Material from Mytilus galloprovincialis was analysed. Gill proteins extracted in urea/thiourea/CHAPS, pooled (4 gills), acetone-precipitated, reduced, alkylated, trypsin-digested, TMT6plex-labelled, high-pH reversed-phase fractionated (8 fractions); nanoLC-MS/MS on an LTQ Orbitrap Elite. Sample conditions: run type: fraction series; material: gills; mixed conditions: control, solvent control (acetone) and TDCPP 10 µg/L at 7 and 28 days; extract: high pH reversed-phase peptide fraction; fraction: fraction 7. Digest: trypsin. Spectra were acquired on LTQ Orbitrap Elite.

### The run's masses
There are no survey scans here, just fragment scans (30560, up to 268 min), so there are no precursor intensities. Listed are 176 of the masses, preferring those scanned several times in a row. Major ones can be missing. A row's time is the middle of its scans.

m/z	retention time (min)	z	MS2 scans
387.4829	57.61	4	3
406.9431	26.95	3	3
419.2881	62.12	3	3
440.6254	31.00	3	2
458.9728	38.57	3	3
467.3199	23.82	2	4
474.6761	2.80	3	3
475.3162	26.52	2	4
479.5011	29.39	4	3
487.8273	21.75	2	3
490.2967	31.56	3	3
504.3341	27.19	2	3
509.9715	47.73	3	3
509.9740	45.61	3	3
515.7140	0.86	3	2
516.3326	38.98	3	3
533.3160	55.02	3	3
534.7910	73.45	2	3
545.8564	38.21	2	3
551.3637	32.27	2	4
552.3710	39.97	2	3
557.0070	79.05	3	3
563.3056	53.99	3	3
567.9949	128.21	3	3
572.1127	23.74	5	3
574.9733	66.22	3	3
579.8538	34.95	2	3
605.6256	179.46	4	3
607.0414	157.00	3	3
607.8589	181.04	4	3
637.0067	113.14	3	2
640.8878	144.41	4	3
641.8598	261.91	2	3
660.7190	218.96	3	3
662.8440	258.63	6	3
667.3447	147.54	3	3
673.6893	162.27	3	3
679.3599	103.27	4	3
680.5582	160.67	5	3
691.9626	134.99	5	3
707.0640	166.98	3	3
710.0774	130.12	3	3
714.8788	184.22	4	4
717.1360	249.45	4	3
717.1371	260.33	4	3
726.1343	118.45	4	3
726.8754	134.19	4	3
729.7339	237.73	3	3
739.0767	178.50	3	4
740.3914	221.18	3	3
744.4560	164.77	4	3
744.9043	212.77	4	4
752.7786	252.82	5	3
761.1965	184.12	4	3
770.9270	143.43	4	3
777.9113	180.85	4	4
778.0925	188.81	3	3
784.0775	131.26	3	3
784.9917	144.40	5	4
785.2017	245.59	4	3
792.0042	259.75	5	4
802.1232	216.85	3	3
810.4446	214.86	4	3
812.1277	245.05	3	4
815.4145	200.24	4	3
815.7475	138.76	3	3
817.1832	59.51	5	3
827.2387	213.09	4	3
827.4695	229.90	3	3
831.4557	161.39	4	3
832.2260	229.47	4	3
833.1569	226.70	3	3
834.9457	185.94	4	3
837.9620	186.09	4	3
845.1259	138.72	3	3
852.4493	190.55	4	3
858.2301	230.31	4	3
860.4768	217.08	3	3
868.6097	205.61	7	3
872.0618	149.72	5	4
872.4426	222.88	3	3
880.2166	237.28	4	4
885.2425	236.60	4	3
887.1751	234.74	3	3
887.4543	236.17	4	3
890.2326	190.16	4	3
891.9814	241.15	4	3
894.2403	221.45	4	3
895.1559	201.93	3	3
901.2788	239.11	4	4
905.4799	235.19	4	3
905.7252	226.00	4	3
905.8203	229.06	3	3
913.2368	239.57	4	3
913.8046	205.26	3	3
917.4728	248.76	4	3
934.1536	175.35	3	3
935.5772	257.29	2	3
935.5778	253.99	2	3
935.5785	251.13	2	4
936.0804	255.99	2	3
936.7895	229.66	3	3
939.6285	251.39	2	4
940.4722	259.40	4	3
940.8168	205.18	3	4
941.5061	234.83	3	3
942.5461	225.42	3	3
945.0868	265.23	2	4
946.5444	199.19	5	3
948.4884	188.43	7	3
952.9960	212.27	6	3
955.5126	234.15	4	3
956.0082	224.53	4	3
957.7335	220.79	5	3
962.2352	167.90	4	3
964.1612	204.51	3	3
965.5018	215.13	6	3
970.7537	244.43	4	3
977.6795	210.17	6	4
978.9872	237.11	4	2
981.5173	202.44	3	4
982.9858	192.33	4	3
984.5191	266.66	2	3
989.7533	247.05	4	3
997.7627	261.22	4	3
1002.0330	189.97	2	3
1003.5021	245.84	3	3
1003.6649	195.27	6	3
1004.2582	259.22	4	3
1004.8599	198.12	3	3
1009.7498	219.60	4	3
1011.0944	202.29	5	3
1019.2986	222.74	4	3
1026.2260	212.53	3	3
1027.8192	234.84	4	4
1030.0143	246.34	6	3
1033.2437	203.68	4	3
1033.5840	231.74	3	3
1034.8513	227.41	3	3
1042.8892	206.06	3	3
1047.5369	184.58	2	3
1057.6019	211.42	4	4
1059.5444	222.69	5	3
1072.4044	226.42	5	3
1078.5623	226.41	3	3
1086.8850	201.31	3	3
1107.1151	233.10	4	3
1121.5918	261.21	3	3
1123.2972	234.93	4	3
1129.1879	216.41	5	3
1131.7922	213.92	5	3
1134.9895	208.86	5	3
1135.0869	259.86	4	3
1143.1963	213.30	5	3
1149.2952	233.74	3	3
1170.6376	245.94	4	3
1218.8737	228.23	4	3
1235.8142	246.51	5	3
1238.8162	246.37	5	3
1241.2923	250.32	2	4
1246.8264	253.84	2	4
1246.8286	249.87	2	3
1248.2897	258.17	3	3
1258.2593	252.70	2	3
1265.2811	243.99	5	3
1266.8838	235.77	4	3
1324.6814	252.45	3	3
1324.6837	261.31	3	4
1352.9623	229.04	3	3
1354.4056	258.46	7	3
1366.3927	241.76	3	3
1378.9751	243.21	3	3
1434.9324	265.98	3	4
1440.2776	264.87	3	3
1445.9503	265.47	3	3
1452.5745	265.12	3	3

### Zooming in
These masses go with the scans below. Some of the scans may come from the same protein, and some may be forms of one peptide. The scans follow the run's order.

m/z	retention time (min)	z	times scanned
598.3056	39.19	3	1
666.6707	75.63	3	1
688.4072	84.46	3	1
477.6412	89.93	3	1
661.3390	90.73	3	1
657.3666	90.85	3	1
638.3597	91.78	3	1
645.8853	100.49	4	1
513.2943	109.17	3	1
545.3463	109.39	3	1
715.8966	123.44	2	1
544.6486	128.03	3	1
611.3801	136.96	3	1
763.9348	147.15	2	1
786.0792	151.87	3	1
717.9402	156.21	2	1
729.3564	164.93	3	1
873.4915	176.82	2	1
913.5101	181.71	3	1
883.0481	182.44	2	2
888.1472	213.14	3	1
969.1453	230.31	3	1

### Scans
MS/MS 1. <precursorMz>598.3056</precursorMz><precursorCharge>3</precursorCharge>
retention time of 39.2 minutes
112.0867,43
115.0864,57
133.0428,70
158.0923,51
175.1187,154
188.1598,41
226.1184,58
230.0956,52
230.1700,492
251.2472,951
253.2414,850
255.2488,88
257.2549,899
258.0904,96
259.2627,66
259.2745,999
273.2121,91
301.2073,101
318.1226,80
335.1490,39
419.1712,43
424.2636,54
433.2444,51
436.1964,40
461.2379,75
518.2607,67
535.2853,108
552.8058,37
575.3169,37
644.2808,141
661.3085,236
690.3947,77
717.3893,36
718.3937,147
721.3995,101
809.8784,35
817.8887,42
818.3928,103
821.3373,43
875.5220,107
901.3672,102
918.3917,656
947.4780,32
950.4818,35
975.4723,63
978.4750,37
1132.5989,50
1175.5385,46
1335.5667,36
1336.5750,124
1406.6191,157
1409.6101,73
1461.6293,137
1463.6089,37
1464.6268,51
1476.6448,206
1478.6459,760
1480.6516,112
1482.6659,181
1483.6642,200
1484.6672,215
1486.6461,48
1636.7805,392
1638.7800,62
Top candidate: [TMT6plex]-AC[Carbamidomethyl]GK[TMT6plex]PC[Carbamidomethyl]PQTC[Carbamidomethyl]R, high, 99%
Protein: SCO-spondin (MGAL_10B040589, A0A8B6DPQ0)
Annotation:
mz,ion
918.3917,y(7)
230.1700,intact tag
661.3085,y(5)
175.1187,y(1)
644.2808,y(5)-NH3
875.5220,b(4)
901.3672,y(7)-NH3
301.2073,b(1)
273.2121,a(1)
318.1226,y(2)-NH3
461.2379,b(2)
133.0428,C(cam) immonium
518.2607,b(3)
433.2444,a(2)
158.0923,y(1)-NH3
1132.5989,b(6)
419.1712,y(3)-NH3
821.3373,y(6)
112.0867,R-NH3 immonium
436.1964,y(3)
335.1490,y(2)

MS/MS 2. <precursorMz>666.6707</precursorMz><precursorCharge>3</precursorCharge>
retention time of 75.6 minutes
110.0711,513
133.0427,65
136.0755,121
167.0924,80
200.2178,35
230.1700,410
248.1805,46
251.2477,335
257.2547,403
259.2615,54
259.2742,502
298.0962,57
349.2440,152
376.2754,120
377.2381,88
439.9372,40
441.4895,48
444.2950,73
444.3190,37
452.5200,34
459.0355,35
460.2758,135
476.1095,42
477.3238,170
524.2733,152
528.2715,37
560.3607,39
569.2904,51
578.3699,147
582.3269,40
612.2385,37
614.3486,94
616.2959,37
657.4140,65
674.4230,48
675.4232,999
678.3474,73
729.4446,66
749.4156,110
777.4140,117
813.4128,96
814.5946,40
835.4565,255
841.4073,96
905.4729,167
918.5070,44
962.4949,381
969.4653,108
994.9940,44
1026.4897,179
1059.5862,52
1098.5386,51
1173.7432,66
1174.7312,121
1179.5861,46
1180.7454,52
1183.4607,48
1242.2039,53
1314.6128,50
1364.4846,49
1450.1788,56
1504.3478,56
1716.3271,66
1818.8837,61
Top candidate: [TMT6plex]-FM[Oxidation]PGYQGHC[Carbamidomethyl]PTTK[TMT6plex], high, 99%
Protein: Ciliary microtubule inner protein 2C (MGAL_10B076447, A0A8B6CXZ8)
Annotation:
mz,ion
675.4232,y(4)
110.0711,H immonium
230.1700,intact tag
962.4949,b(7)-CH4SO
835.4565,y(5)
1026.4897,b(7)
477.3238,y(2)
905.4729,b(6)-CH4SO
349.2440,a(1)
524.2733,b(2)
578.3699,y(3)
460.2758,b(2)-CH4SO
136.0755,Y immonium
376.2754,y(1)
777.4140,b(5)-CH4SO
969.4653,b(6)
813.4128,a(5)
841.4073,b(5)
614.3486,b(4)-CH4SO
377.2381,b(1)
678.3474,b(4)
657.4140,y(4)-H2O
133.0427,C(cam) immonium
298.0962,int. HC[Carbamidomethyl]
560.3607,y(3)-H2O

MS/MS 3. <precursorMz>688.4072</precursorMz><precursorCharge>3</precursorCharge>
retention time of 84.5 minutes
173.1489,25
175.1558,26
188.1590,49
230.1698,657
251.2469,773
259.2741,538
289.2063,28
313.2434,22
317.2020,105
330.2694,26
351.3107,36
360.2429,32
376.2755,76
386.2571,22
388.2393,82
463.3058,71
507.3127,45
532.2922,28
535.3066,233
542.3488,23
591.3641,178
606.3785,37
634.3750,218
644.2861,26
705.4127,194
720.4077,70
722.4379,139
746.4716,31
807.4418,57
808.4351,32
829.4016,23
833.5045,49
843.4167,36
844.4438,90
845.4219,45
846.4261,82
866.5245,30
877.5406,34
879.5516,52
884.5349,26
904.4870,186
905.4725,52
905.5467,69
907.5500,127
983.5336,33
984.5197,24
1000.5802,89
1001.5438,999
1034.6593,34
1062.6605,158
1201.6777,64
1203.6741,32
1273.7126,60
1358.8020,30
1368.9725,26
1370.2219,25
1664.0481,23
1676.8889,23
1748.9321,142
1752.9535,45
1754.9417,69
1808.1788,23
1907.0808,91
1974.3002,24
Top candidate: [TMT6plex]-SAFVAK[TMT6plex]PPSEQSK[TMT6plex], high, 99%
Protein: Uncharacterized protein (MGAL_10B092279A, A0A8B6EYB0)
Annotation:
mz,ion
1001.5438,y(7)
230.1698,intact tag
535.3066,b(3)
634.3750,b(4)
705.4127,b(5)
904.4870,y(6)
591.3641,y(3)
1062.6605,b(6)
317.2020,b(1)
388.2393,b(2)
376.2755,y(1)
463.3058,y(2)
720.4077,y(4)
807.4418,y(5)
507.3127,a(3)
606.3785,a(4)
983.5336,y(7)-H2O
360.2429,a(2)
1358.8020,y(8)
289.2063,a(1)
984.5197,y(7)-NH3

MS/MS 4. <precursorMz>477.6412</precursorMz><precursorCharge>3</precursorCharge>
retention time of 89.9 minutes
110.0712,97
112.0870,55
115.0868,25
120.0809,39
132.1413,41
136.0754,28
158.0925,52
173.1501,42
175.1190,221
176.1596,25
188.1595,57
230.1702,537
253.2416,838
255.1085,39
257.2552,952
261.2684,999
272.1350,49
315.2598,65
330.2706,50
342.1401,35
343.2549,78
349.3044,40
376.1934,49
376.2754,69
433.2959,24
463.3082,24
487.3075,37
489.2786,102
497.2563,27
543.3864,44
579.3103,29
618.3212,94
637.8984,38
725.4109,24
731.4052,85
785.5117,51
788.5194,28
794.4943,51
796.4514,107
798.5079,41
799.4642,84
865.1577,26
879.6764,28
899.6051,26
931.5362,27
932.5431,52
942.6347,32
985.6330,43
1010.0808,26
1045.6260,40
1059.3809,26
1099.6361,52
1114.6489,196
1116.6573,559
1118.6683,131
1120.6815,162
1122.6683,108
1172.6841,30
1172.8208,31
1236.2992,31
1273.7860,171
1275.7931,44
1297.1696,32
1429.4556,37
Top candidate: [TMT6plex]-LK[TMT6plex]IEISNR, fairly high, 90%
Protein: Methenyltetrahydrofolate synthase domain-containing protein (MGAL_10B085656, A0A8B6HRA5)
Annotation:
mz,ion
230.1702,intact tag
175.1190,y(1)
489.2786,y(4)
618.3212,y(5)
731.4052,y(6)
343.2549,b(1)
315.2598,a(1)
112.0870,R-NH3 immonium
158.0925,y(1)-NH3
272.1350,y(2)-NH3
376.1934,y(3)
942.6347,b(4)
463.3082,b(4)-NH3++

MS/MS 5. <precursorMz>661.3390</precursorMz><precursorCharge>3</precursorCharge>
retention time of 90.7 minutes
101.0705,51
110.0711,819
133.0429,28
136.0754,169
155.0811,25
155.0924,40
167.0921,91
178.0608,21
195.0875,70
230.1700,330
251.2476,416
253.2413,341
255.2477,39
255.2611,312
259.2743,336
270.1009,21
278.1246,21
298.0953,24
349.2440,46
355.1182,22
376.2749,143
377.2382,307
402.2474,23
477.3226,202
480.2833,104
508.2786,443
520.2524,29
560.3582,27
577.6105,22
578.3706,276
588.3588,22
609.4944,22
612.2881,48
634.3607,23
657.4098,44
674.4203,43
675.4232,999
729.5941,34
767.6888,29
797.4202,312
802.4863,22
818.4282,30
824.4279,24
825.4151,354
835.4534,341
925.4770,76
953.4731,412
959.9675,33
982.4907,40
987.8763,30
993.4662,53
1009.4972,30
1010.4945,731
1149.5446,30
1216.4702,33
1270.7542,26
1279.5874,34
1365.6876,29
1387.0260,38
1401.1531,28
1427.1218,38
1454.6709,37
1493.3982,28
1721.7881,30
Compared with scan 2, this peptide measures about 16.00 Da lighter. Shared peaks include scan 2's b(1), y(1), y(2), y(3), y(4) and y(5). Shifted by that mass: scan 2's b(2) to 508.2786, b(5) to 825.4151, b(6) to 953.4731, b(7) to 1010.4945.
Top candidate: [TMT6plex]-FMPGYQGHC[Carbamidomethyl]PTTK[TMT6plex], high, 99%
Protein: Ciliary microtubule inner protein 2C (MGAL_10B076447, A0A8B6CXZ8)
Annotation:
mz,ion
675.4232,y(4)
110.0711,H immonium
1010.4945,b(7)
508.2786,b(2)
953.4731,b(6)
825.4151,b(5)
835.4534,y(5)
230.1700,intact tag
797.4202,a(5)
377.2382,b(1)
578.3706,y(3)
477.3226,y(2)
136.0754,Y immonium
376.2749,y(1)
480.2833,a(2)
167.0921,int. GH-CO
925.4770,a(6)
195.0875,int. GH
993.4662,b(7)-NH3
101.0705,Q immonium
349.2440,a(1)
657.4098,y(4)-H2O
818.4282,y(5)-NH3
133.0429,C(cam) immonium
560.3582,y(3)-H2O
155.0811,int. PG
298.0953,int. HC[Carbamidomethyl]
355.1182,int. GHC[Carbamidomethyl]
270.1009,int. HC[Carbamidomethyl]-CO

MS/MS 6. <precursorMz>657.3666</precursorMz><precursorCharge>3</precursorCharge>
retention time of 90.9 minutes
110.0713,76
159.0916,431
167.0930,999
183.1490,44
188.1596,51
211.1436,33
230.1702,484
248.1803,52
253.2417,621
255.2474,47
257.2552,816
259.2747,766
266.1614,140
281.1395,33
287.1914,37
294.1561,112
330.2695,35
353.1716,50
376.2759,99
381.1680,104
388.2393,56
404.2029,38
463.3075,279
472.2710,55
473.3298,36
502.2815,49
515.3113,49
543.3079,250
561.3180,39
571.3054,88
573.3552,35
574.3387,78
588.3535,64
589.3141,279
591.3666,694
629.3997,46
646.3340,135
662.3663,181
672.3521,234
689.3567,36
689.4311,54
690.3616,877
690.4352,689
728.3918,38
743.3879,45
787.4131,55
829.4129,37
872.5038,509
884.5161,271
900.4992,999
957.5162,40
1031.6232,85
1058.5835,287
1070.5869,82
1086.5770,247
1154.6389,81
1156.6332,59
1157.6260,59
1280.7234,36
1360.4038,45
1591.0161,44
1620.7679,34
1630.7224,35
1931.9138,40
Top candidate: [TMT6plex]-GTGGSTPLWH[Carbamidomethyl]VQSK[TMT6plex], fairly high, 90%
Protein: SCO-spondin (MGAL_10B040589, A0A8B6DPQ0)
Annotation:
mz,ion
900.4992,b(8)
690.3616,b(6)
591.3666,y(3)
690.4352,y(4)
872.5038,a(8)
230.1702,intact tag
159.0916,W immonium
1058.5835,a(9)
589.3141,b(5)
463.3075,y(2)
884.5161,y(5)
1086.5770,b(9)
672.3521,b(6)-H2O
662.3663,a(6)
266.1614,int. H[Carbamidomethyl]V-CO
294.1561,int. H[Carbamidomethyl]V
381.1680,int. WH[Carbamidomethyl]
376.2759,y(1)
571.3054,b(5)-H2O
1070.5869,y(6)
574.3387,y(3)-NH3
110.0713,H immonium
388.2393,b(2)
787.4131,b(7)
353.1716,int. WH[Carbamidomethyl]-CO
502.2815,b(4)
183.1490,int. PL-CO
561.3180,a(5)
287.1914,b(1)
1280.7234,y(8)
573.3552,y(3)-H2O
211.1436,int. PL

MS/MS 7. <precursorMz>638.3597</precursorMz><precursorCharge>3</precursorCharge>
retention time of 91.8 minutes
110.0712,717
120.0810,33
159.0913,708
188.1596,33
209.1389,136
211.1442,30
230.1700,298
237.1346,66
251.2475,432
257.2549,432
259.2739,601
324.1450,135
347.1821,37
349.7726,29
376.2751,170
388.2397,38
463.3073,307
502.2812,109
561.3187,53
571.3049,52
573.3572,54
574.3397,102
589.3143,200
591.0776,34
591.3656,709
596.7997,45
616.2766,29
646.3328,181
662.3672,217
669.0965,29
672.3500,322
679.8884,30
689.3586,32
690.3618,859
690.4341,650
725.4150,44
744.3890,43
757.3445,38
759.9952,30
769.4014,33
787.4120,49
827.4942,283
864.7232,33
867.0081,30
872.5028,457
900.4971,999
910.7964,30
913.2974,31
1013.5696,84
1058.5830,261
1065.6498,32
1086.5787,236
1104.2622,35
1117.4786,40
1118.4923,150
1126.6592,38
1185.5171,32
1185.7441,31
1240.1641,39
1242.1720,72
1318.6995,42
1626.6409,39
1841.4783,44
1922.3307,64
Against scan 6, the neutral mass is about 57.02 Da lighter. Shared peaks include scan 6's b(6), b(7), b(8), b(9), y(1), y(2), y(3) and y(4). Moved by the same mass: scan 6's y(5) to 827.4942, y(6) to 1013.5696.
Top candidate: [TMT6plex]-GTGGSTPLWHVQSK[TMT6plex], high, 99%
Protein: SCO-spondin (MGAL_10B040589, A0A8B6DPQ0)
Annotation:
mz,ion
900.4971,b(8)
690.3618,b(6)
110.0712,H immonium
591.3656,y(3)
159.0913,W immonium
690.4341,y(4)
872.5028,a(8)
672.3500,b(6)-H2O
463.3073,y(2)
230.1700,intact tag
827.4942,y(5)
1058.5830,a(9)
1086.5787,b(9)
662.3672,a(6)
589.3143,b(5)
376.2751,y(1)
209.1389,int. HV-CO
324.1450,int. WH
502.2812,b(4)
574.3397,y(3)-NH3
1013.5696,y(6)
237.1346,int. HV
573.3572,y(3)-H2O
561.3187,a(5)
571.3049,b(5)-H2O
787.4120,b(7)
1126.6592,y(7)
388.2397,b(2)
769.4014,b(13)++
211.1442,int. PL

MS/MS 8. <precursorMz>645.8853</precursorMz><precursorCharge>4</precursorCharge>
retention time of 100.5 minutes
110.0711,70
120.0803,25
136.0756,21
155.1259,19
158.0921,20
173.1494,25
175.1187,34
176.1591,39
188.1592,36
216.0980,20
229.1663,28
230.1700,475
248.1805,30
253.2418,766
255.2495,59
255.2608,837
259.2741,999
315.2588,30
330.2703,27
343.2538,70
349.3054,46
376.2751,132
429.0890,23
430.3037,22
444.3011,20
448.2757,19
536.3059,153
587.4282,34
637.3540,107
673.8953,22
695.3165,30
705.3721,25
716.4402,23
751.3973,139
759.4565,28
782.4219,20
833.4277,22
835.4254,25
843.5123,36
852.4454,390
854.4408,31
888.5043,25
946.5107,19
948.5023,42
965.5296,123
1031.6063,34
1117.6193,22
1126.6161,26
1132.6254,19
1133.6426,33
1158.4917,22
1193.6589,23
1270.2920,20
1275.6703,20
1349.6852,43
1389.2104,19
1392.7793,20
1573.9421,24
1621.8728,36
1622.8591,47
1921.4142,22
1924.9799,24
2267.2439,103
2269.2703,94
Top candidate: [TMT6plex]-LTK[TMT6plex]DDK[TMT6plex]NIITNTC[Carbamidomethyl]K[TMT6plex], high, 99%
Protein: Ankyrin repeat domain-containing protein 45 (MGAL_10B010104, A0A8B6HE85)
Annotation:
mz,ion
230.1700,intact tag
852.4454,y(5)
536.3059,y(2)
751.3973,y(4)
376.2751,y(1)
965.5296,y(6)
637.3540,y(3)
343.2538,b(1)
948.5023,y(6)-NH3
1031.6063,b(5)
315.2588,a(1)
835.4254,y(5)-NH3
444.3011,b(2)

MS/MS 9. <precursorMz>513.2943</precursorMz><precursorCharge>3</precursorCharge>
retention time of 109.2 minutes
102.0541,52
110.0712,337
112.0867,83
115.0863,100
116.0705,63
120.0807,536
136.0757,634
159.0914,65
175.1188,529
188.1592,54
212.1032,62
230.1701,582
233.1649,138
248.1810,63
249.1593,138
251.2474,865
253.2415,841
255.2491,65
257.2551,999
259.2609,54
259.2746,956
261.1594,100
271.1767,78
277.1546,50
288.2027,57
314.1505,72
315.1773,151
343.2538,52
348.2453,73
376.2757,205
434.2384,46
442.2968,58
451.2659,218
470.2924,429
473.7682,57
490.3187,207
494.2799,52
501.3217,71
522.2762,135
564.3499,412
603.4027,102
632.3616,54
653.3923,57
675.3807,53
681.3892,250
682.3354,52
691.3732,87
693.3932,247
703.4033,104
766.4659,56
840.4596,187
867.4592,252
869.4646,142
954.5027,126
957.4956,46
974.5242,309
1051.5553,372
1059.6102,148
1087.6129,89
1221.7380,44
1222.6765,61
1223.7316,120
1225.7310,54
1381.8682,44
Top candidate: [TMT6plex]-TRPNFELYLR, high, 99%
Protein: Uncharacterized protein (MGAL_10B092279B, A0A8B6EY31)
Annotation:
mz,ion
136.0757,Y immonium
230.1701,intact tag
120.0807,F immonium
175.1188,y(1)
470.2924,b(2)-NH3
564.3499,y(4)
1051.5553,y(8)
974.5242,b(6)
681.3892,b(4)-NH3
693.3932,y(5)
451.2659,y(3)
840.4596,y(6)
1059.6102,a(7)
954.5027,y(7)
1087.6129,b(7)
112.0867,R-NH3 immonium
271.1767,y(2)-NH3
288.2027,y(2)
675.3807,y(5)-H2O
102.0541,E immonium
434.2384,y(3)-NH3
957.4956,b(6)-NH3

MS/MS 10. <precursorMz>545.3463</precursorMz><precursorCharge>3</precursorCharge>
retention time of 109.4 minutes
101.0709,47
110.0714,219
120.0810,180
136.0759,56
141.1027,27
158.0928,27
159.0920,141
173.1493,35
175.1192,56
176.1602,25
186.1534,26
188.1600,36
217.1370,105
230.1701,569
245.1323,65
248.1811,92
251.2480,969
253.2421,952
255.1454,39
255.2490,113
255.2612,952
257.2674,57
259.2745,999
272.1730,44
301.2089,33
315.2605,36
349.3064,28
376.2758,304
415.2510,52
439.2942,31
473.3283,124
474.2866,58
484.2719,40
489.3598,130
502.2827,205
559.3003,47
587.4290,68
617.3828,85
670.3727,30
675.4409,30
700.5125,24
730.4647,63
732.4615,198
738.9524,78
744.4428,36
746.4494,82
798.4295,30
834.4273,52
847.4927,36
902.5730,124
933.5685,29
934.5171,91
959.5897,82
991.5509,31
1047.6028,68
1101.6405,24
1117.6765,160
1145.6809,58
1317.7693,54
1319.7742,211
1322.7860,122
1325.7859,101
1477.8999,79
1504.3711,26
Top candidate: [TMT6plex]-K[TMT6plex]ISDGWIK[TMT6plex], high, 99%
Protein: Uncharacterized protein (MGAL_10B092279B, A0A8B6EY31)
Annotation:
mz,ion
230.1701,intact tag
376.2758,y(1)
732.4615,y(4)
1117.6765,a(6)
159.0920,W immonium
489.3598,y(2)
902.5730,b(4)
934.5171,y(6)
959.5897,b(5)
587.4290,b(1)
1047.6028,y(7)
1145.6809,b(6)
847.4927,y(5)
675.4409,y(3)
700.5125,b(2)

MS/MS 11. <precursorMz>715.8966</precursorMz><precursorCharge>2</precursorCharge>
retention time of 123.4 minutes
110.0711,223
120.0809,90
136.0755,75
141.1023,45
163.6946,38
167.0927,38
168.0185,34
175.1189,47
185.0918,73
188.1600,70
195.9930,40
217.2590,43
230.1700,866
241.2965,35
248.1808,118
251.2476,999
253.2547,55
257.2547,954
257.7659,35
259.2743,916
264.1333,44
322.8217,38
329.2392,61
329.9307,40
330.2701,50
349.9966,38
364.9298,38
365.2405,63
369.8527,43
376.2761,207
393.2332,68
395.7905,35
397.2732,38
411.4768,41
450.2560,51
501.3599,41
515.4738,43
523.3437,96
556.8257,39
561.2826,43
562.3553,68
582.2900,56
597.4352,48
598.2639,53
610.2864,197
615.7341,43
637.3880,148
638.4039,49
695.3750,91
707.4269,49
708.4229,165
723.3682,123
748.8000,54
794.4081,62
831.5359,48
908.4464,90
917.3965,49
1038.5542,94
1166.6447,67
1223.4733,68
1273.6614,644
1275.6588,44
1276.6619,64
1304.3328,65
Top candidate: [TMT6plex]-YGC[Carbamidomethyl]LANFK[TMT6plex], high, 99%
Protein: NEK6-subfamily protein kinase (MGAL_10B076113, A0A8B6FJ58)
Annotation:
mz,ion
230.1700,intact tag
376.2761,y(1)
610.2864,b(3)
708.4229,y(4)
637.3880,y(3)
723.3682,b(4)
523.3437,y(2)
1038.5542,y(7)
695.3750,a(4)
908.4464,b(6)
120.0809,F immonium
136.0755,Y immonium
393.2332,b(1)
365.2405,a(1)
794.4081,b(5)
582.2900,a(3)
450.2560,b(2)

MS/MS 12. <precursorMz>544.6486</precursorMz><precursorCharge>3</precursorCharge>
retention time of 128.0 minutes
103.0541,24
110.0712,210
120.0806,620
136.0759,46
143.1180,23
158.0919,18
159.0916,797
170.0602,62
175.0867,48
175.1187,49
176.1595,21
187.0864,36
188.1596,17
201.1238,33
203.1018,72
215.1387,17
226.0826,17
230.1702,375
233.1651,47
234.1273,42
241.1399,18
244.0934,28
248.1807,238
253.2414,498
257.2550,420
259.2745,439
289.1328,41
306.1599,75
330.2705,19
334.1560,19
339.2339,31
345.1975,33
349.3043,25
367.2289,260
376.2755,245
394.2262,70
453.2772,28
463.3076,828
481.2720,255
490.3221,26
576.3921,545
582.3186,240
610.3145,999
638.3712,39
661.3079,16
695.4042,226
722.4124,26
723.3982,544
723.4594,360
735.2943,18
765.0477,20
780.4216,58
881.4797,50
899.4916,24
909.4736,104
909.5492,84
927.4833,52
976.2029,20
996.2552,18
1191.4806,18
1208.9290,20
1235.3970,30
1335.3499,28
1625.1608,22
Top candidate: [TMT6plex]-HNEIWFISK[TMT6plex], high, 99%
Protein: Heme-binding protein 2 (MGAL_10B078642, A0A8B6H3W8)
Annotation:
mz,ion
610.3145,b(3)
463.3076,y(2)
159.0916,W immonium
120.0806,F immonium
576.3921,y(3)
723.3982,b(4)
230.1702,intact tag
723.4594,y(4)
367.2289,b(1)
481.2720,b(2)
376.2755,y(1)
582.3186,a(3)
695.4042,a(4)
110.0712,H immonium
909.4736,b(5)
306.1599,int. WF-CO
881.4797,a(5)
201.1238,int. IS
339.2339,a(1)
244.0934,int. NE
453.2772,a(2)
334.1560,int. WF
241.1399,b(2)++
226.0826,int. NE-H2O

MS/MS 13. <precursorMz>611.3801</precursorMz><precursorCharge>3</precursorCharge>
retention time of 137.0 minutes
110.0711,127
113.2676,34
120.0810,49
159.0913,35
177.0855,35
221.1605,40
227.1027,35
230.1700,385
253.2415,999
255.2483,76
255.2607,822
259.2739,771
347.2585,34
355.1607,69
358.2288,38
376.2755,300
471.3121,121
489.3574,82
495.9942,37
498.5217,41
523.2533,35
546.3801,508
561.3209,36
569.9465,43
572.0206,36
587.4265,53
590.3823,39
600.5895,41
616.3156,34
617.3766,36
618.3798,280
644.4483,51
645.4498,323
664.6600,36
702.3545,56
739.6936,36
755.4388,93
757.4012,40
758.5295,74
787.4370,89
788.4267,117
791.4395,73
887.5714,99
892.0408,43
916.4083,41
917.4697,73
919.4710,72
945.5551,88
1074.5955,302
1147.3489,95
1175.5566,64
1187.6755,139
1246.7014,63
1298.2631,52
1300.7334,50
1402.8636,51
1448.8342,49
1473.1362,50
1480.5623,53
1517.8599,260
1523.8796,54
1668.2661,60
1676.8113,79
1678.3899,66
Top candidate: [TMT6plex]-K[TMT6plex]GWDEIVGIK[TMT6plex], high, 99%
Protein: MORN repeat-containing protein 5 (MGAL_10B077355, A0A8B6CAQ2)
Annotation:
mz,ion
546.3801,y(3)
230.1700,intact tag
645.4498,y(4)
1074.5955,b(5)
376.2755,y(1)
1187.6755,b(6)
887.5714,y(6)
945.5551,b(4)
489.3574,y(2)
758.5295,y(5)
587.4265,b(1)
644.4483,b(2)
159.0913,W immonium

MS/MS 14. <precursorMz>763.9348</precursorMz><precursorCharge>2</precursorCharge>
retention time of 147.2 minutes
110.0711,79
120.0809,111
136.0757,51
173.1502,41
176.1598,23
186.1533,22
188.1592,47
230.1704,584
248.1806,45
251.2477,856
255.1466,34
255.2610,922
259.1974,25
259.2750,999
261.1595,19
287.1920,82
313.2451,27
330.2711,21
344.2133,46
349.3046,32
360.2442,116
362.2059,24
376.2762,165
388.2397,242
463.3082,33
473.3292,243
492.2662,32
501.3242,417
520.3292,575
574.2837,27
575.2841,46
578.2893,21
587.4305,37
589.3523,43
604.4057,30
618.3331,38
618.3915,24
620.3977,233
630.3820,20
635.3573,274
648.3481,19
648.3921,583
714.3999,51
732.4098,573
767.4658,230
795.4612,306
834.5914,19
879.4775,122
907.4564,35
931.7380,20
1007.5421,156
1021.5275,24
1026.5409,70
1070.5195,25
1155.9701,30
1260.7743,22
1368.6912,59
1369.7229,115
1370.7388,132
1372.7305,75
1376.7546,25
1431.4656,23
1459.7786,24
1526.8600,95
Top candidate: [TMT6plex]-GTLFFPN[Deamidated]GSK[TMT6plex], high, 99%
Protein: MORN repeat-containing protein 5 (MGAL_10B077355, A0A8B6CAQ2)
Annotation:
mz,ion
230.1704,intact tag
648.3921,b(4)
520.3292,y(3)
732.4098,y(5)
501.3242,b(3)
795.4612,b(5)
635.3573,y(4)
473.3292,a(3)
388.2397,b(2)
620.3977,a(4)
767.4658,a(5)
376.2762,y(1)
1007.5421,b(7)
879.4775,y(6)
360.2442,a(2)
120.0809,F immonium
1526.8600,prec
287.1920,b(1)
1026.5409,y(7)
714.3999,y(5)-H2O
618.3331,y(4)-NH3
463.3082,y(2)
259.1974,a(1)
362.2059,int. TLF
630.3820,b(4)-H2O
261.1595,int. LF

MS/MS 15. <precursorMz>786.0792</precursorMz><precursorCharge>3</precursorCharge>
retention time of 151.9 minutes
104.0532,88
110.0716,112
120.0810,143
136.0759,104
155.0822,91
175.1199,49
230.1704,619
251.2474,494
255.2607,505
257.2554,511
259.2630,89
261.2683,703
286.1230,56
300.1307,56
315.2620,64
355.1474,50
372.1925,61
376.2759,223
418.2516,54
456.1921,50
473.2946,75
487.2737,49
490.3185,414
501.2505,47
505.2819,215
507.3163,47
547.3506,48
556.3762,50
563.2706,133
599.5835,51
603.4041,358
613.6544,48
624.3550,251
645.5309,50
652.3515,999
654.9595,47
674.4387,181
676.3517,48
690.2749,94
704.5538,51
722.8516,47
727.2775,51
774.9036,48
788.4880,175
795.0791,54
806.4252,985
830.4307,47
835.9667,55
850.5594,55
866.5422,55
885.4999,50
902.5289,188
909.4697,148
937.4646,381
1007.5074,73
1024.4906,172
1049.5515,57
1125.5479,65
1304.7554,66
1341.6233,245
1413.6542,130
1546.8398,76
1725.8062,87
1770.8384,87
Top candidate: [TMT6plex]-TSSFPGMSTTDINNALNK[TMT6plex], high, 99%
Protein: SCO-spondin (MGAL_10B040589, A0A8B6DPQ0)
Annotation:
mz,ion
652.3515,b(4)
806.4252,b(6)
230.1704,intact tag
490.3185,y(2)
937.4646,b(7)
603.4041,y(3)
624.3550,a(4)
1341.6233,b(11)
376.2759,y(1)
505.2819,b(3)
902.5289,y(6)
674.4387,y(4)
788.4880,y(5)
1024.4906,b(8)
909.4697,a(7)
120.0810,F immonium
155.0822,int. PG
104.0532,M immonium
473.2946,y(2)-NH3
1125.5479,b(9)
286.1230,int. PGM
300.1307,int. NNA
418.2516,b(2)
885.4999,y(6)-NH3
487.2737,b(3)-H2O

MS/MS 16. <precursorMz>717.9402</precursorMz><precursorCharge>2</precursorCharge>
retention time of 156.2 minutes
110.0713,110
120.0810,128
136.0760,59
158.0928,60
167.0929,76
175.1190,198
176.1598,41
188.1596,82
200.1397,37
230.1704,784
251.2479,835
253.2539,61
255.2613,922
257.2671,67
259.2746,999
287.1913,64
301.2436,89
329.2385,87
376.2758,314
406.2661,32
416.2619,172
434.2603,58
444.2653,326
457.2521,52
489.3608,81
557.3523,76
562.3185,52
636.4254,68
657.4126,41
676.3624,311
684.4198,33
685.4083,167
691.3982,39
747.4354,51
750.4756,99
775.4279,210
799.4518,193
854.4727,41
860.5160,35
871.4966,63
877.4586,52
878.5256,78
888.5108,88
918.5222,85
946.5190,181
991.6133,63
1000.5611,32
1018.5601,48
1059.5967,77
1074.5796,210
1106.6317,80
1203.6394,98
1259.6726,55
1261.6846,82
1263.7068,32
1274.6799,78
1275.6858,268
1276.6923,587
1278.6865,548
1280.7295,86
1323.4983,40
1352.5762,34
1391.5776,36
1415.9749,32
Top candidate: [TMT6plex]-VDLQNFIK[TMT6plex], high, 99%
Protein: Ankyrin repeat domain-containing protein 45 (MGAL_10B010104, A0A8B6HE85)
Annotation:
mz,ion
230.1704,intact tag
444.2653,b(2)
376.2758,y(1)
799.4518,b(5)
946.5190,b(6)
685.4083,b(4)
120.0810,F immonium
750.4756,y(4)
301.2436,a(1)
329.2385,b(1)
918.5222,a(6)
489.3608,y(2)
1106.6317,y(7)
878.5256,y(5)
1059.5967,b(7)
557.3523,b(3)
636.4254,y(3)
991.6133,y(6)
657.4126,a(4)
Probable second peptide in the scan: [TMT6plex]-GFQNVLEGLAR, 2+, precursor 716.91. Ions: y(1) 175.1190, y(4) 416.2619, b(2) 434.2603, b(3) 562.3185, b(4) 676.3624, b(5) 775.4279, y(8) 871.4966, b(6) 888.5108, b(8) 1074.5796

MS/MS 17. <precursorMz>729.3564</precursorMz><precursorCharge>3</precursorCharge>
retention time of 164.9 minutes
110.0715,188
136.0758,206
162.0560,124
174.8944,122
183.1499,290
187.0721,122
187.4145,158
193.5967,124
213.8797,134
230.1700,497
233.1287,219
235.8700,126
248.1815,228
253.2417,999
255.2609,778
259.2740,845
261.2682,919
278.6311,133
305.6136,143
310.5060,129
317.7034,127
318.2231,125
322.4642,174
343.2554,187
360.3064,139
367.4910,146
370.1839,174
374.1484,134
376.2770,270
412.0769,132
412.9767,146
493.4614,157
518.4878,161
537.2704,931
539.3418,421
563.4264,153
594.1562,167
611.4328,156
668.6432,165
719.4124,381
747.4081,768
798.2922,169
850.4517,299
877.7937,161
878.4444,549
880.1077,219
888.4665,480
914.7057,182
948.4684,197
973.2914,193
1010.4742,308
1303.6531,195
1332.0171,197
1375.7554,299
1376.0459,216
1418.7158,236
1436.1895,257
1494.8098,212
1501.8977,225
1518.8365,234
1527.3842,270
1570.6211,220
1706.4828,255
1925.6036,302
Top candidate: [TMT6plex]-FC[Carbamidomethyl]PIMC[Carbamidomethyl]PYGYEYK[TMT6plex], high, 99%
Protein: SCO-spondin (MGAL_10B040589, A0A8B6DPQ0)
Annotation:
mz,ion
537.2704,b(2)
747.4081,b(4)
878.4444,b(5)
230.1700,intact tag
888.4665,y(5)
539.3418,y(2)
719.4124,a(4)
850.4517,a(5)
376.2770,y(1)
136.0758,Y immonium

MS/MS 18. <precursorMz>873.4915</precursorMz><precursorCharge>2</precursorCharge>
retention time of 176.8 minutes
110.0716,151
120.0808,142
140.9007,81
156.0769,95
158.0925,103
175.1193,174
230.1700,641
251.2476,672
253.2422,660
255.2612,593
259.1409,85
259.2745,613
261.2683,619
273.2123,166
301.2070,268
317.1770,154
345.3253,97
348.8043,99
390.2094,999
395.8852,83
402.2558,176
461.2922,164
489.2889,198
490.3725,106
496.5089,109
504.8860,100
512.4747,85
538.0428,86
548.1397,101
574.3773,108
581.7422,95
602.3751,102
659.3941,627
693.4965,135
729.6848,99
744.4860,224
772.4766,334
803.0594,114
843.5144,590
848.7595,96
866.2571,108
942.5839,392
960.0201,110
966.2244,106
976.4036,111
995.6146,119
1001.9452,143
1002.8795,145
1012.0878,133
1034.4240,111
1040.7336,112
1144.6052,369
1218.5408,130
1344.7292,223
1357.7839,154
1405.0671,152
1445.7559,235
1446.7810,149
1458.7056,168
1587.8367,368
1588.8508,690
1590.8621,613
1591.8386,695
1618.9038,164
Top candidate: [TMT6plex]-ATSLGIAVLWDGGTR, high, 99%
Protein: SCO-spondin (MGAL_10B040589, A0A8B6DPQ0)
Annotation:
mz,ion
390.2094,y(4)
230.1700,intact tag
659.3941,b(5)
843.5144,b(7)
942.5839,b(8)
1144.6052,y(11)
772.4766,b(6)
301.2070,b(1)
744.4860,a(6)
1344.7292,y(13)
489.2889,b(3)
402.2558,b(2)
175.1193,y(1)
273.2123,a(1)
461.2922,a(3)
574.3773,a(4)
158.0925,y(1)-NH3
602.3751,b(4)
259.1409,y(2)-NH3

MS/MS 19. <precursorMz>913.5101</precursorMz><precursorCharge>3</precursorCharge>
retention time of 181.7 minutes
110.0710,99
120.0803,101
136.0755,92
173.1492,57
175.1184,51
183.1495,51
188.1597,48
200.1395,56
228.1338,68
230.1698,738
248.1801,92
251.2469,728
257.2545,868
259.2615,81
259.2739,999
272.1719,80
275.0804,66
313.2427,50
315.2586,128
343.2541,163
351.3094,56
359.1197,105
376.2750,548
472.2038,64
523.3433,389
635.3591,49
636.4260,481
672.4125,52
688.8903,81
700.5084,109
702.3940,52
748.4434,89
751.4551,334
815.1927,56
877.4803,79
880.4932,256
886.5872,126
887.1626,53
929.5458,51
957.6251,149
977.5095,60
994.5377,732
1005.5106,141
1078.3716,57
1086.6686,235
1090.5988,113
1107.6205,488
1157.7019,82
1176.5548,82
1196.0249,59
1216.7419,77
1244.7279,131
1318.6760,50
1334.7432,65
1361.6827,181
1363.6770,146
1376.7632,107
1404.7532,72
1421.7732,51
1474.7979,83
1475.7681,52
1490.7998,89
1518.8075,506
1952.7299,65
Top candidate: [TMT6plex]-LK[TMT6plex]WAEASC[Carbamidomethyl]NIINEDLFK[TMT6plex], high, 99%
Protein: SCO-spondin (MGAL_10B040589, A0A8B6DPQ0)
Annotation:
mz,ion
230.1698,intact tag
994.5377,y(6)
376.2750,y(1)
1518.8075,b(9)
1107.6205,y(7)
636.4260,y(3)
523.3433,y(2)
751.4551,y(4)
880.4932,y(5)
1086.6686,b(5)
343.2541,b(1)
957.6251,b(4)
1244.7279,b(7)
315.2586,a(1)
886.5872,b(3)
1090.5988,y(7)-NH3
700.5084,b(2)
1376.7632,a(8)
359.1197,int. NED
120.0803,F immonium
1157.7019,b(6)
1216.7419,a(7)
1404.7532,b(8)
228.1338,int. NI
275.0804,int. C[Carbamidomethyl]N
1334.7432,y(9)
472.2038,int. INED
977.5095,y(6)-NH3
200.1395,int. NI-CO

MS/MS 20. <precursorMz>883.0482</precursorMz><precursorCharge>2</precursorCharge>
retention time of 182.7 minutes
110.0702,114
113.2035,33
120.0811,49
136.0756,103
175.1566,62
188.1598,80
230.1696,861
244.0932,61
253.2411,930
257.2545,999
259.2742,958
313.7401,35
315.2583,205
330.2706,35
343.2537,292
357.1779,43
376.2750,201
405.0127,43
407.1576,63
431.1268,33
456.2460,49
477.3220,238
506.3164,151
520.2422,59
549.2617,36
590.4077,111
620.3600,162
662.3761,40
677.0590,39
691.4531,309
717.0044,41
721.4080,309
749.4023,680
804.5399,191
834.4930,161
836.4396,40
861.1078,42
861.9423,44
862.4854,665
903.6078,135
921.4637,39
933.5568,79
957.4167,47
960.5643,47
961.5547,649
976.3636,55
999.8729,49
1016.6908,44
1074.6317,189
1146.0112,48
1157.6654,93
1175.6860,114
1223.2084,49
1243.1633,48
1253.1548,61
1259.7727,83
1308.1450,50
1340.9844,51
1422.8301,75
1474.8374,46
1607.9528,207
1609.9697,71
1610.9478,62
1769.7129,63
Top candidate: [TMT6plex]-LYNEIVITITK[TMT6plex], high, 99%
Protein: SCO-spondin (MGAL_10B040589, A0A8B6DPQ0)
Annotation:
mz,ion
230.1696,intact tag
749.4023,b(4)
862.4854,b(5)
961.5547,b(6)
721.4080,a(4)
691.4531,y(4)
343.2537,b(1)
477.3220,y(2)
315.2583,a(1)
376.2750,y(1)
804.5399,y(5)
1074.6317,b(7)
620.3600,b(3)
834.4930,a(5)
506.3164,b(2)
903.6078,y(6)
1175.6860,b(8)
590.4077,y(3)
136.0756,Y immonium
1157.6654,b(8)-H2O
1259.7727,y(9)
933.5568,a(6)
1422.8301,y(10)
407.1576,int. YNE
244.0932,int. NE
520.2422,int. YNEI
456.2460,int. NEIV
1016.6908,y(7)
357.1779,int. NEI

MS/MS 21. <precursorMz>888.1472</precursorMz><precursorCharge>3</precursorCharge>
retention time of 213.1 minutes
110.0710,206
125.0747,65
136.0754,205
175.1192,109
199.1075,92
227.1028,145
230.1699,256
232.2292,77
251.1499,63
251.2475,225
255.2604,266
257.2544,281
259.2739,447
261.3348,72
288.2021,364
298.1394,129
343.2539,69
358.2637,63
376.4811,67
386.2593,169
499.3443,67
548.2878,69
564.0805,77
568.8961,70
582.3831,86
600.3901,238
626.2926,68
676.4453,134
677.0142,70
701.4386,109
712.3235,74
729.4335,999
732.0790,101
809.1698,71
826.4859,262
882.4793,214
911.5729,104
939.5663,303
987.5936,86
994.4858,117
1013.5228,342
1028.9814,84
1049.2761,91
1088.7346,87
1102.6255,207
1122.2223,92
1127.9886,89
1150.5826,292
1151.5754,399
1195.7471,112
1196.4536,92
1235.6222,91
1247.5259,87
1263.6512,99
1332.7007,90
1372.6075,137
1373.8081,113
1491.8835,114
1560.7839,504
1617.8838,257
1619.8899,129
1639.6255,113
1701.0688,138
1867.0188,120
Top candidate: [TMT6plex]-GVITEPIYPEAIHMFSVNLFR, high, 99%
Protein: Serine/threonine-protein phosphatase 2A regulatory subunit B (MGAL_10B068260, A0A8B6EUJ4)
Annotation:
mz,ion
729.4335,b(5)
1560.7839,y(13)
1013.5228,y(8)
939.5663,b(7)
1150.5826,y(9)
826.4859,b(6)
230.1699,intact tag
600.3901,b(4)
882.4793,y(7)
1102.6255,b(8)
110.0710,H immonium
136.0754,Y immonium
386.2593,b(2)
227.1028,int. EP
298.1394,int. PEA
701.4386,a(5)
175.1192,y(1)
911.5729,a(7)
1263.6512,y(10)
199.1075,int. EP-CO
582.3831,b(4)-H2O
499.3443,b(3)
251.1499,int. IH
358.2637,a(2)

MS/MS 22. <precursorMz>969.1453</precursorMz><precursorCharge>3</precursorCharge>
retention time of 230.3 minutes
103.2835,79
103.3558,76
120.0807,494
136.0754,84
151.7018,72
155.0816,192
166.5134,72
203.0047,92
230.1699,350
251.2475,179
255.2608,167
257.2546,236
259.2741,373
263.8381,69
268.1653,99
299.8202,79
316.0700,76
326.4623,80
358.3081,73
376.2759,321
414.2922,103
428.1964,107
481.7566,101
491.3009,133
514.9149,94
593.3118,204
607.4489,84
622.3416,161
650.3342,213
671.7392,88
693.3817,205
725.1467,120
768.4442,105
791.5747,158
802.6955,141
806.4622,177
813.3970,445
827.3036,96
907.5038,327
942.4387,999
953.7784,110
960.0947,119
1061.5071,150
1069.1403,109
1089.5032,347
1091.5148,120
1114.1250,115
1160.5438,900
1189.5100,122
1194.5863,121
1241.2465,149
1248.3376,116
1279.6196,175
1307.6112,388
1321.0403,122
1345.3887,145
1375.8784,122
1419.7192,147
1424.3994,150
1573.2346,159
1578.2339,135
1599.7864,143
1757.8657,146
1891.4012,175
Top candidate: [TMT6plex]-TFDGYEFAFPGLC[Carbamidomethyl]TYTLAMDK[TMT6plex], high, 99%
Protein: SCO-spondin (MGAL_10B040589, A0A8B6DPQ0)
Annotation:
mz,ion
942.4387,b(6)
1160.5438,b(8)
120.0807,F immonium
813.3970,b(5)
1307.6112,b(9)
230.1699,intact tag
1089.5032,b(7)
907.5038,y(6)
376.2759,y(1)
650.3342,b(4)
693.3817,y(4)
593.3118,b(3)
155.0816,int. PG
806.4622,y(5)
1279.6196,a(9)
622.3416,y(3)
1061.5071,a(7)
491.3009,y(2)
428.1964,int. PGLC[Carbamidomethyl]
268.1653,int. PGL
136.0754,Y immonium

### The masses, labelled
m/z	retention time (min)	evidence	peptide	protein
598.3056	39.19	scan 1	[TMT6plex]-AC[Carbamidomethyl]GK[TMT6plex]PC[Carbamidomethyl]PQTC[Carbamidomethyl]R	SCO-spondin (A0A8B6DPQ0)
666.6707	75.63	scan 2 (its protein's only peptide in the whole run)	[TMT6plex]-FM[Oxidation]PGYQGHC[Carbamidomethyl]PTTK[TMT6plex]	Ciliary microtubule inner protein 2C (A0A8B6CXZ8) (rests on one peptide)
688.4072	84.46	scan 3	[TMT6plex]-SAFVAK[TMT6plex]PPSEQSK[TMT6plex]	Uncharacterized protein (A0A8B6EYB0)
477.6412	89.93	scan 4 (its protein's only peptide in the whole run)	[TMT6plex]-LK[TMT6plex]IEISNR	Methenyltetrahydrofolate synthase domain-containing protein (A0A8B6HRA5) (rests on one peptide)
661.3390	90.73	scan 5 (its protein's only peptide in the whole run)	[TMT6plex]-FMPGYQGHC[Carbamidomethyl]PTTK[TMT6plex]	Ciliary microtubule inner protein 2C (A0A8B6CXZ8) (rests on one peptide)
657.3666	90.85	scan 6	[TMT6plex]-GTGGSTPLWH[Carbamidomethyl]VQSK[TMT6plex]	SCO-spondin (A0A8B6DPQ0)
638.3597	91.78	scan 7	[TMT6plex]-GTGGSTPLWHVQSK[TMT6plex]	SCO-spondin (A0A8B6DPQ0)
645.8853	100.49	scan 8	[TMT6plex]-LTK[TMT6plex]DDK[TMT6plex]NIITNTC[Carbamidomethyl]K[TMT6plex]	Ankyrin repeat domain-containing protein 45 (A0A8B6HE85)
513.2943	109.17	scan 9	[TMT6plex]-TRPNFELYLR	Uncharacterized protein (A0A8B6EY31)
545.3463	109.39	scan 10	[TMT6plex]-K[TMT6plex]ISDGWIK[TMT6plex]	Uncharacterized protein (A0A8B6EY31)
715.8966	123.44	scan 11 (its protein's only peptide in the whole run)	[TMT6plex]-YGC[Carbamidomethyl]LANFK[TMT6plex]	NEK6-subfamily protein kinase (A0A8B6FJ58) (rests on one peptide)
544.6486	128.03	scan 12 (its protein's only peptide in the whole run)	[TMT6plex]-HNEIWFISK[TMT6plex]	Heme-binding protein 2 (A0A8B6H3W8) (rests on one peptide)
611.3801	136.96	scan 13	[TMT6plex]-K[TMT6plex]GWDEIVGIK[TMT6plex]	MORN repeat-containing protein 5 (A0A8B6CAQ2)
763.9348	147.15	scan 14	[TMT6plex]-GTLFFPN[Deamidated]GSK[TMT6plex]	MORN repeat-containing protein 5 (A0A8B6CAQ2)
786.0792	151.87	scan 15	[TMT6plex]-TSSFPGMSTTDINNALNK[TMT6plex]	SCO-spondin (A0A8B6DPQ0)
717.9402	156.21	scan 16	[TMT6plex]-VDLQNFIK[TMT6plex]	Ankyrin repeat domain-containing protein 45 (A0A8B6HE85)
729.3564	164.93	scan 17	[TMT6plex]-FC[Carbamidomethyl]PIMC[Carbamidomethyl]PYGYEYK[TMT6plex]	SCO-spondin (A0A8B6DPQ0)
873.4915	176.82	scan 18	[TMT6plex]-ATSLGIAVLWDGGTR	SCO-spondin (A0A8B6DPQ0)
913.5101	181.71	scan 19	[TMT6plex]-LK[TMT6plex]WAEASC[Carbamidomethyl]NIINEDLFK[TMT6plex]	SCO-spondin (A0A8B6DPQ0)
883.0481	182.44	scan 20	[TMT6plex]-LYNEIVITITK[TMT6plex]	SCO-spondin (A0A8B6DPQ0)
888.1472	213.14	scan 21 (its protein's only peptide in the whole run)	[TMT6plex]-GVITEPIYPEAIHMFSVNLFR	Serine/threonine-protein phosphatase 2A regulatory subunit B (A0A8B6EUJ4) (rests on one peptide)
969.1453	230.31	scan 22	[TMT6plex]-TFDGYEFAFPGLC[Carbamidomethyl]TYTLAMDK[TMT6plex]	SCO-spondin (A0A8B6DPQ0)

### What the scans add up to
- Scans 1, 6, 7, 15, 17, 18, 19, 20 and 22: 8 peptides of SCO-spondin (MGAL_10B040589, A0A8B6DPQ0). These scans cover residues 66-83, 240-274, 1192-1206, 1281-1297, 1358-1381 and 1734-1744 of its 4032 residues.
- Scans 8 and 16: 2 peptides of Ankyrin repeat domain-containing protein 45 (MGAL_10B010104, A0A8B6HE85). These scans cover residues 177-184 and 200-213 of its 267 residues.
- Scans 9 and 10: 2 peptides of Uncharacterized protein (MGAL_10B092279B, A0A8B6EY31). These scans cover residues 18-27 and 166-173 of its 177 residues.
- Scans 13 and 14: 2 peptides of MORN repeat-containing protein 5 (MGAL_10B077355, A0A8B6CAQ2). These scans cover residues 73-82 and 189-198 of its 206 residues.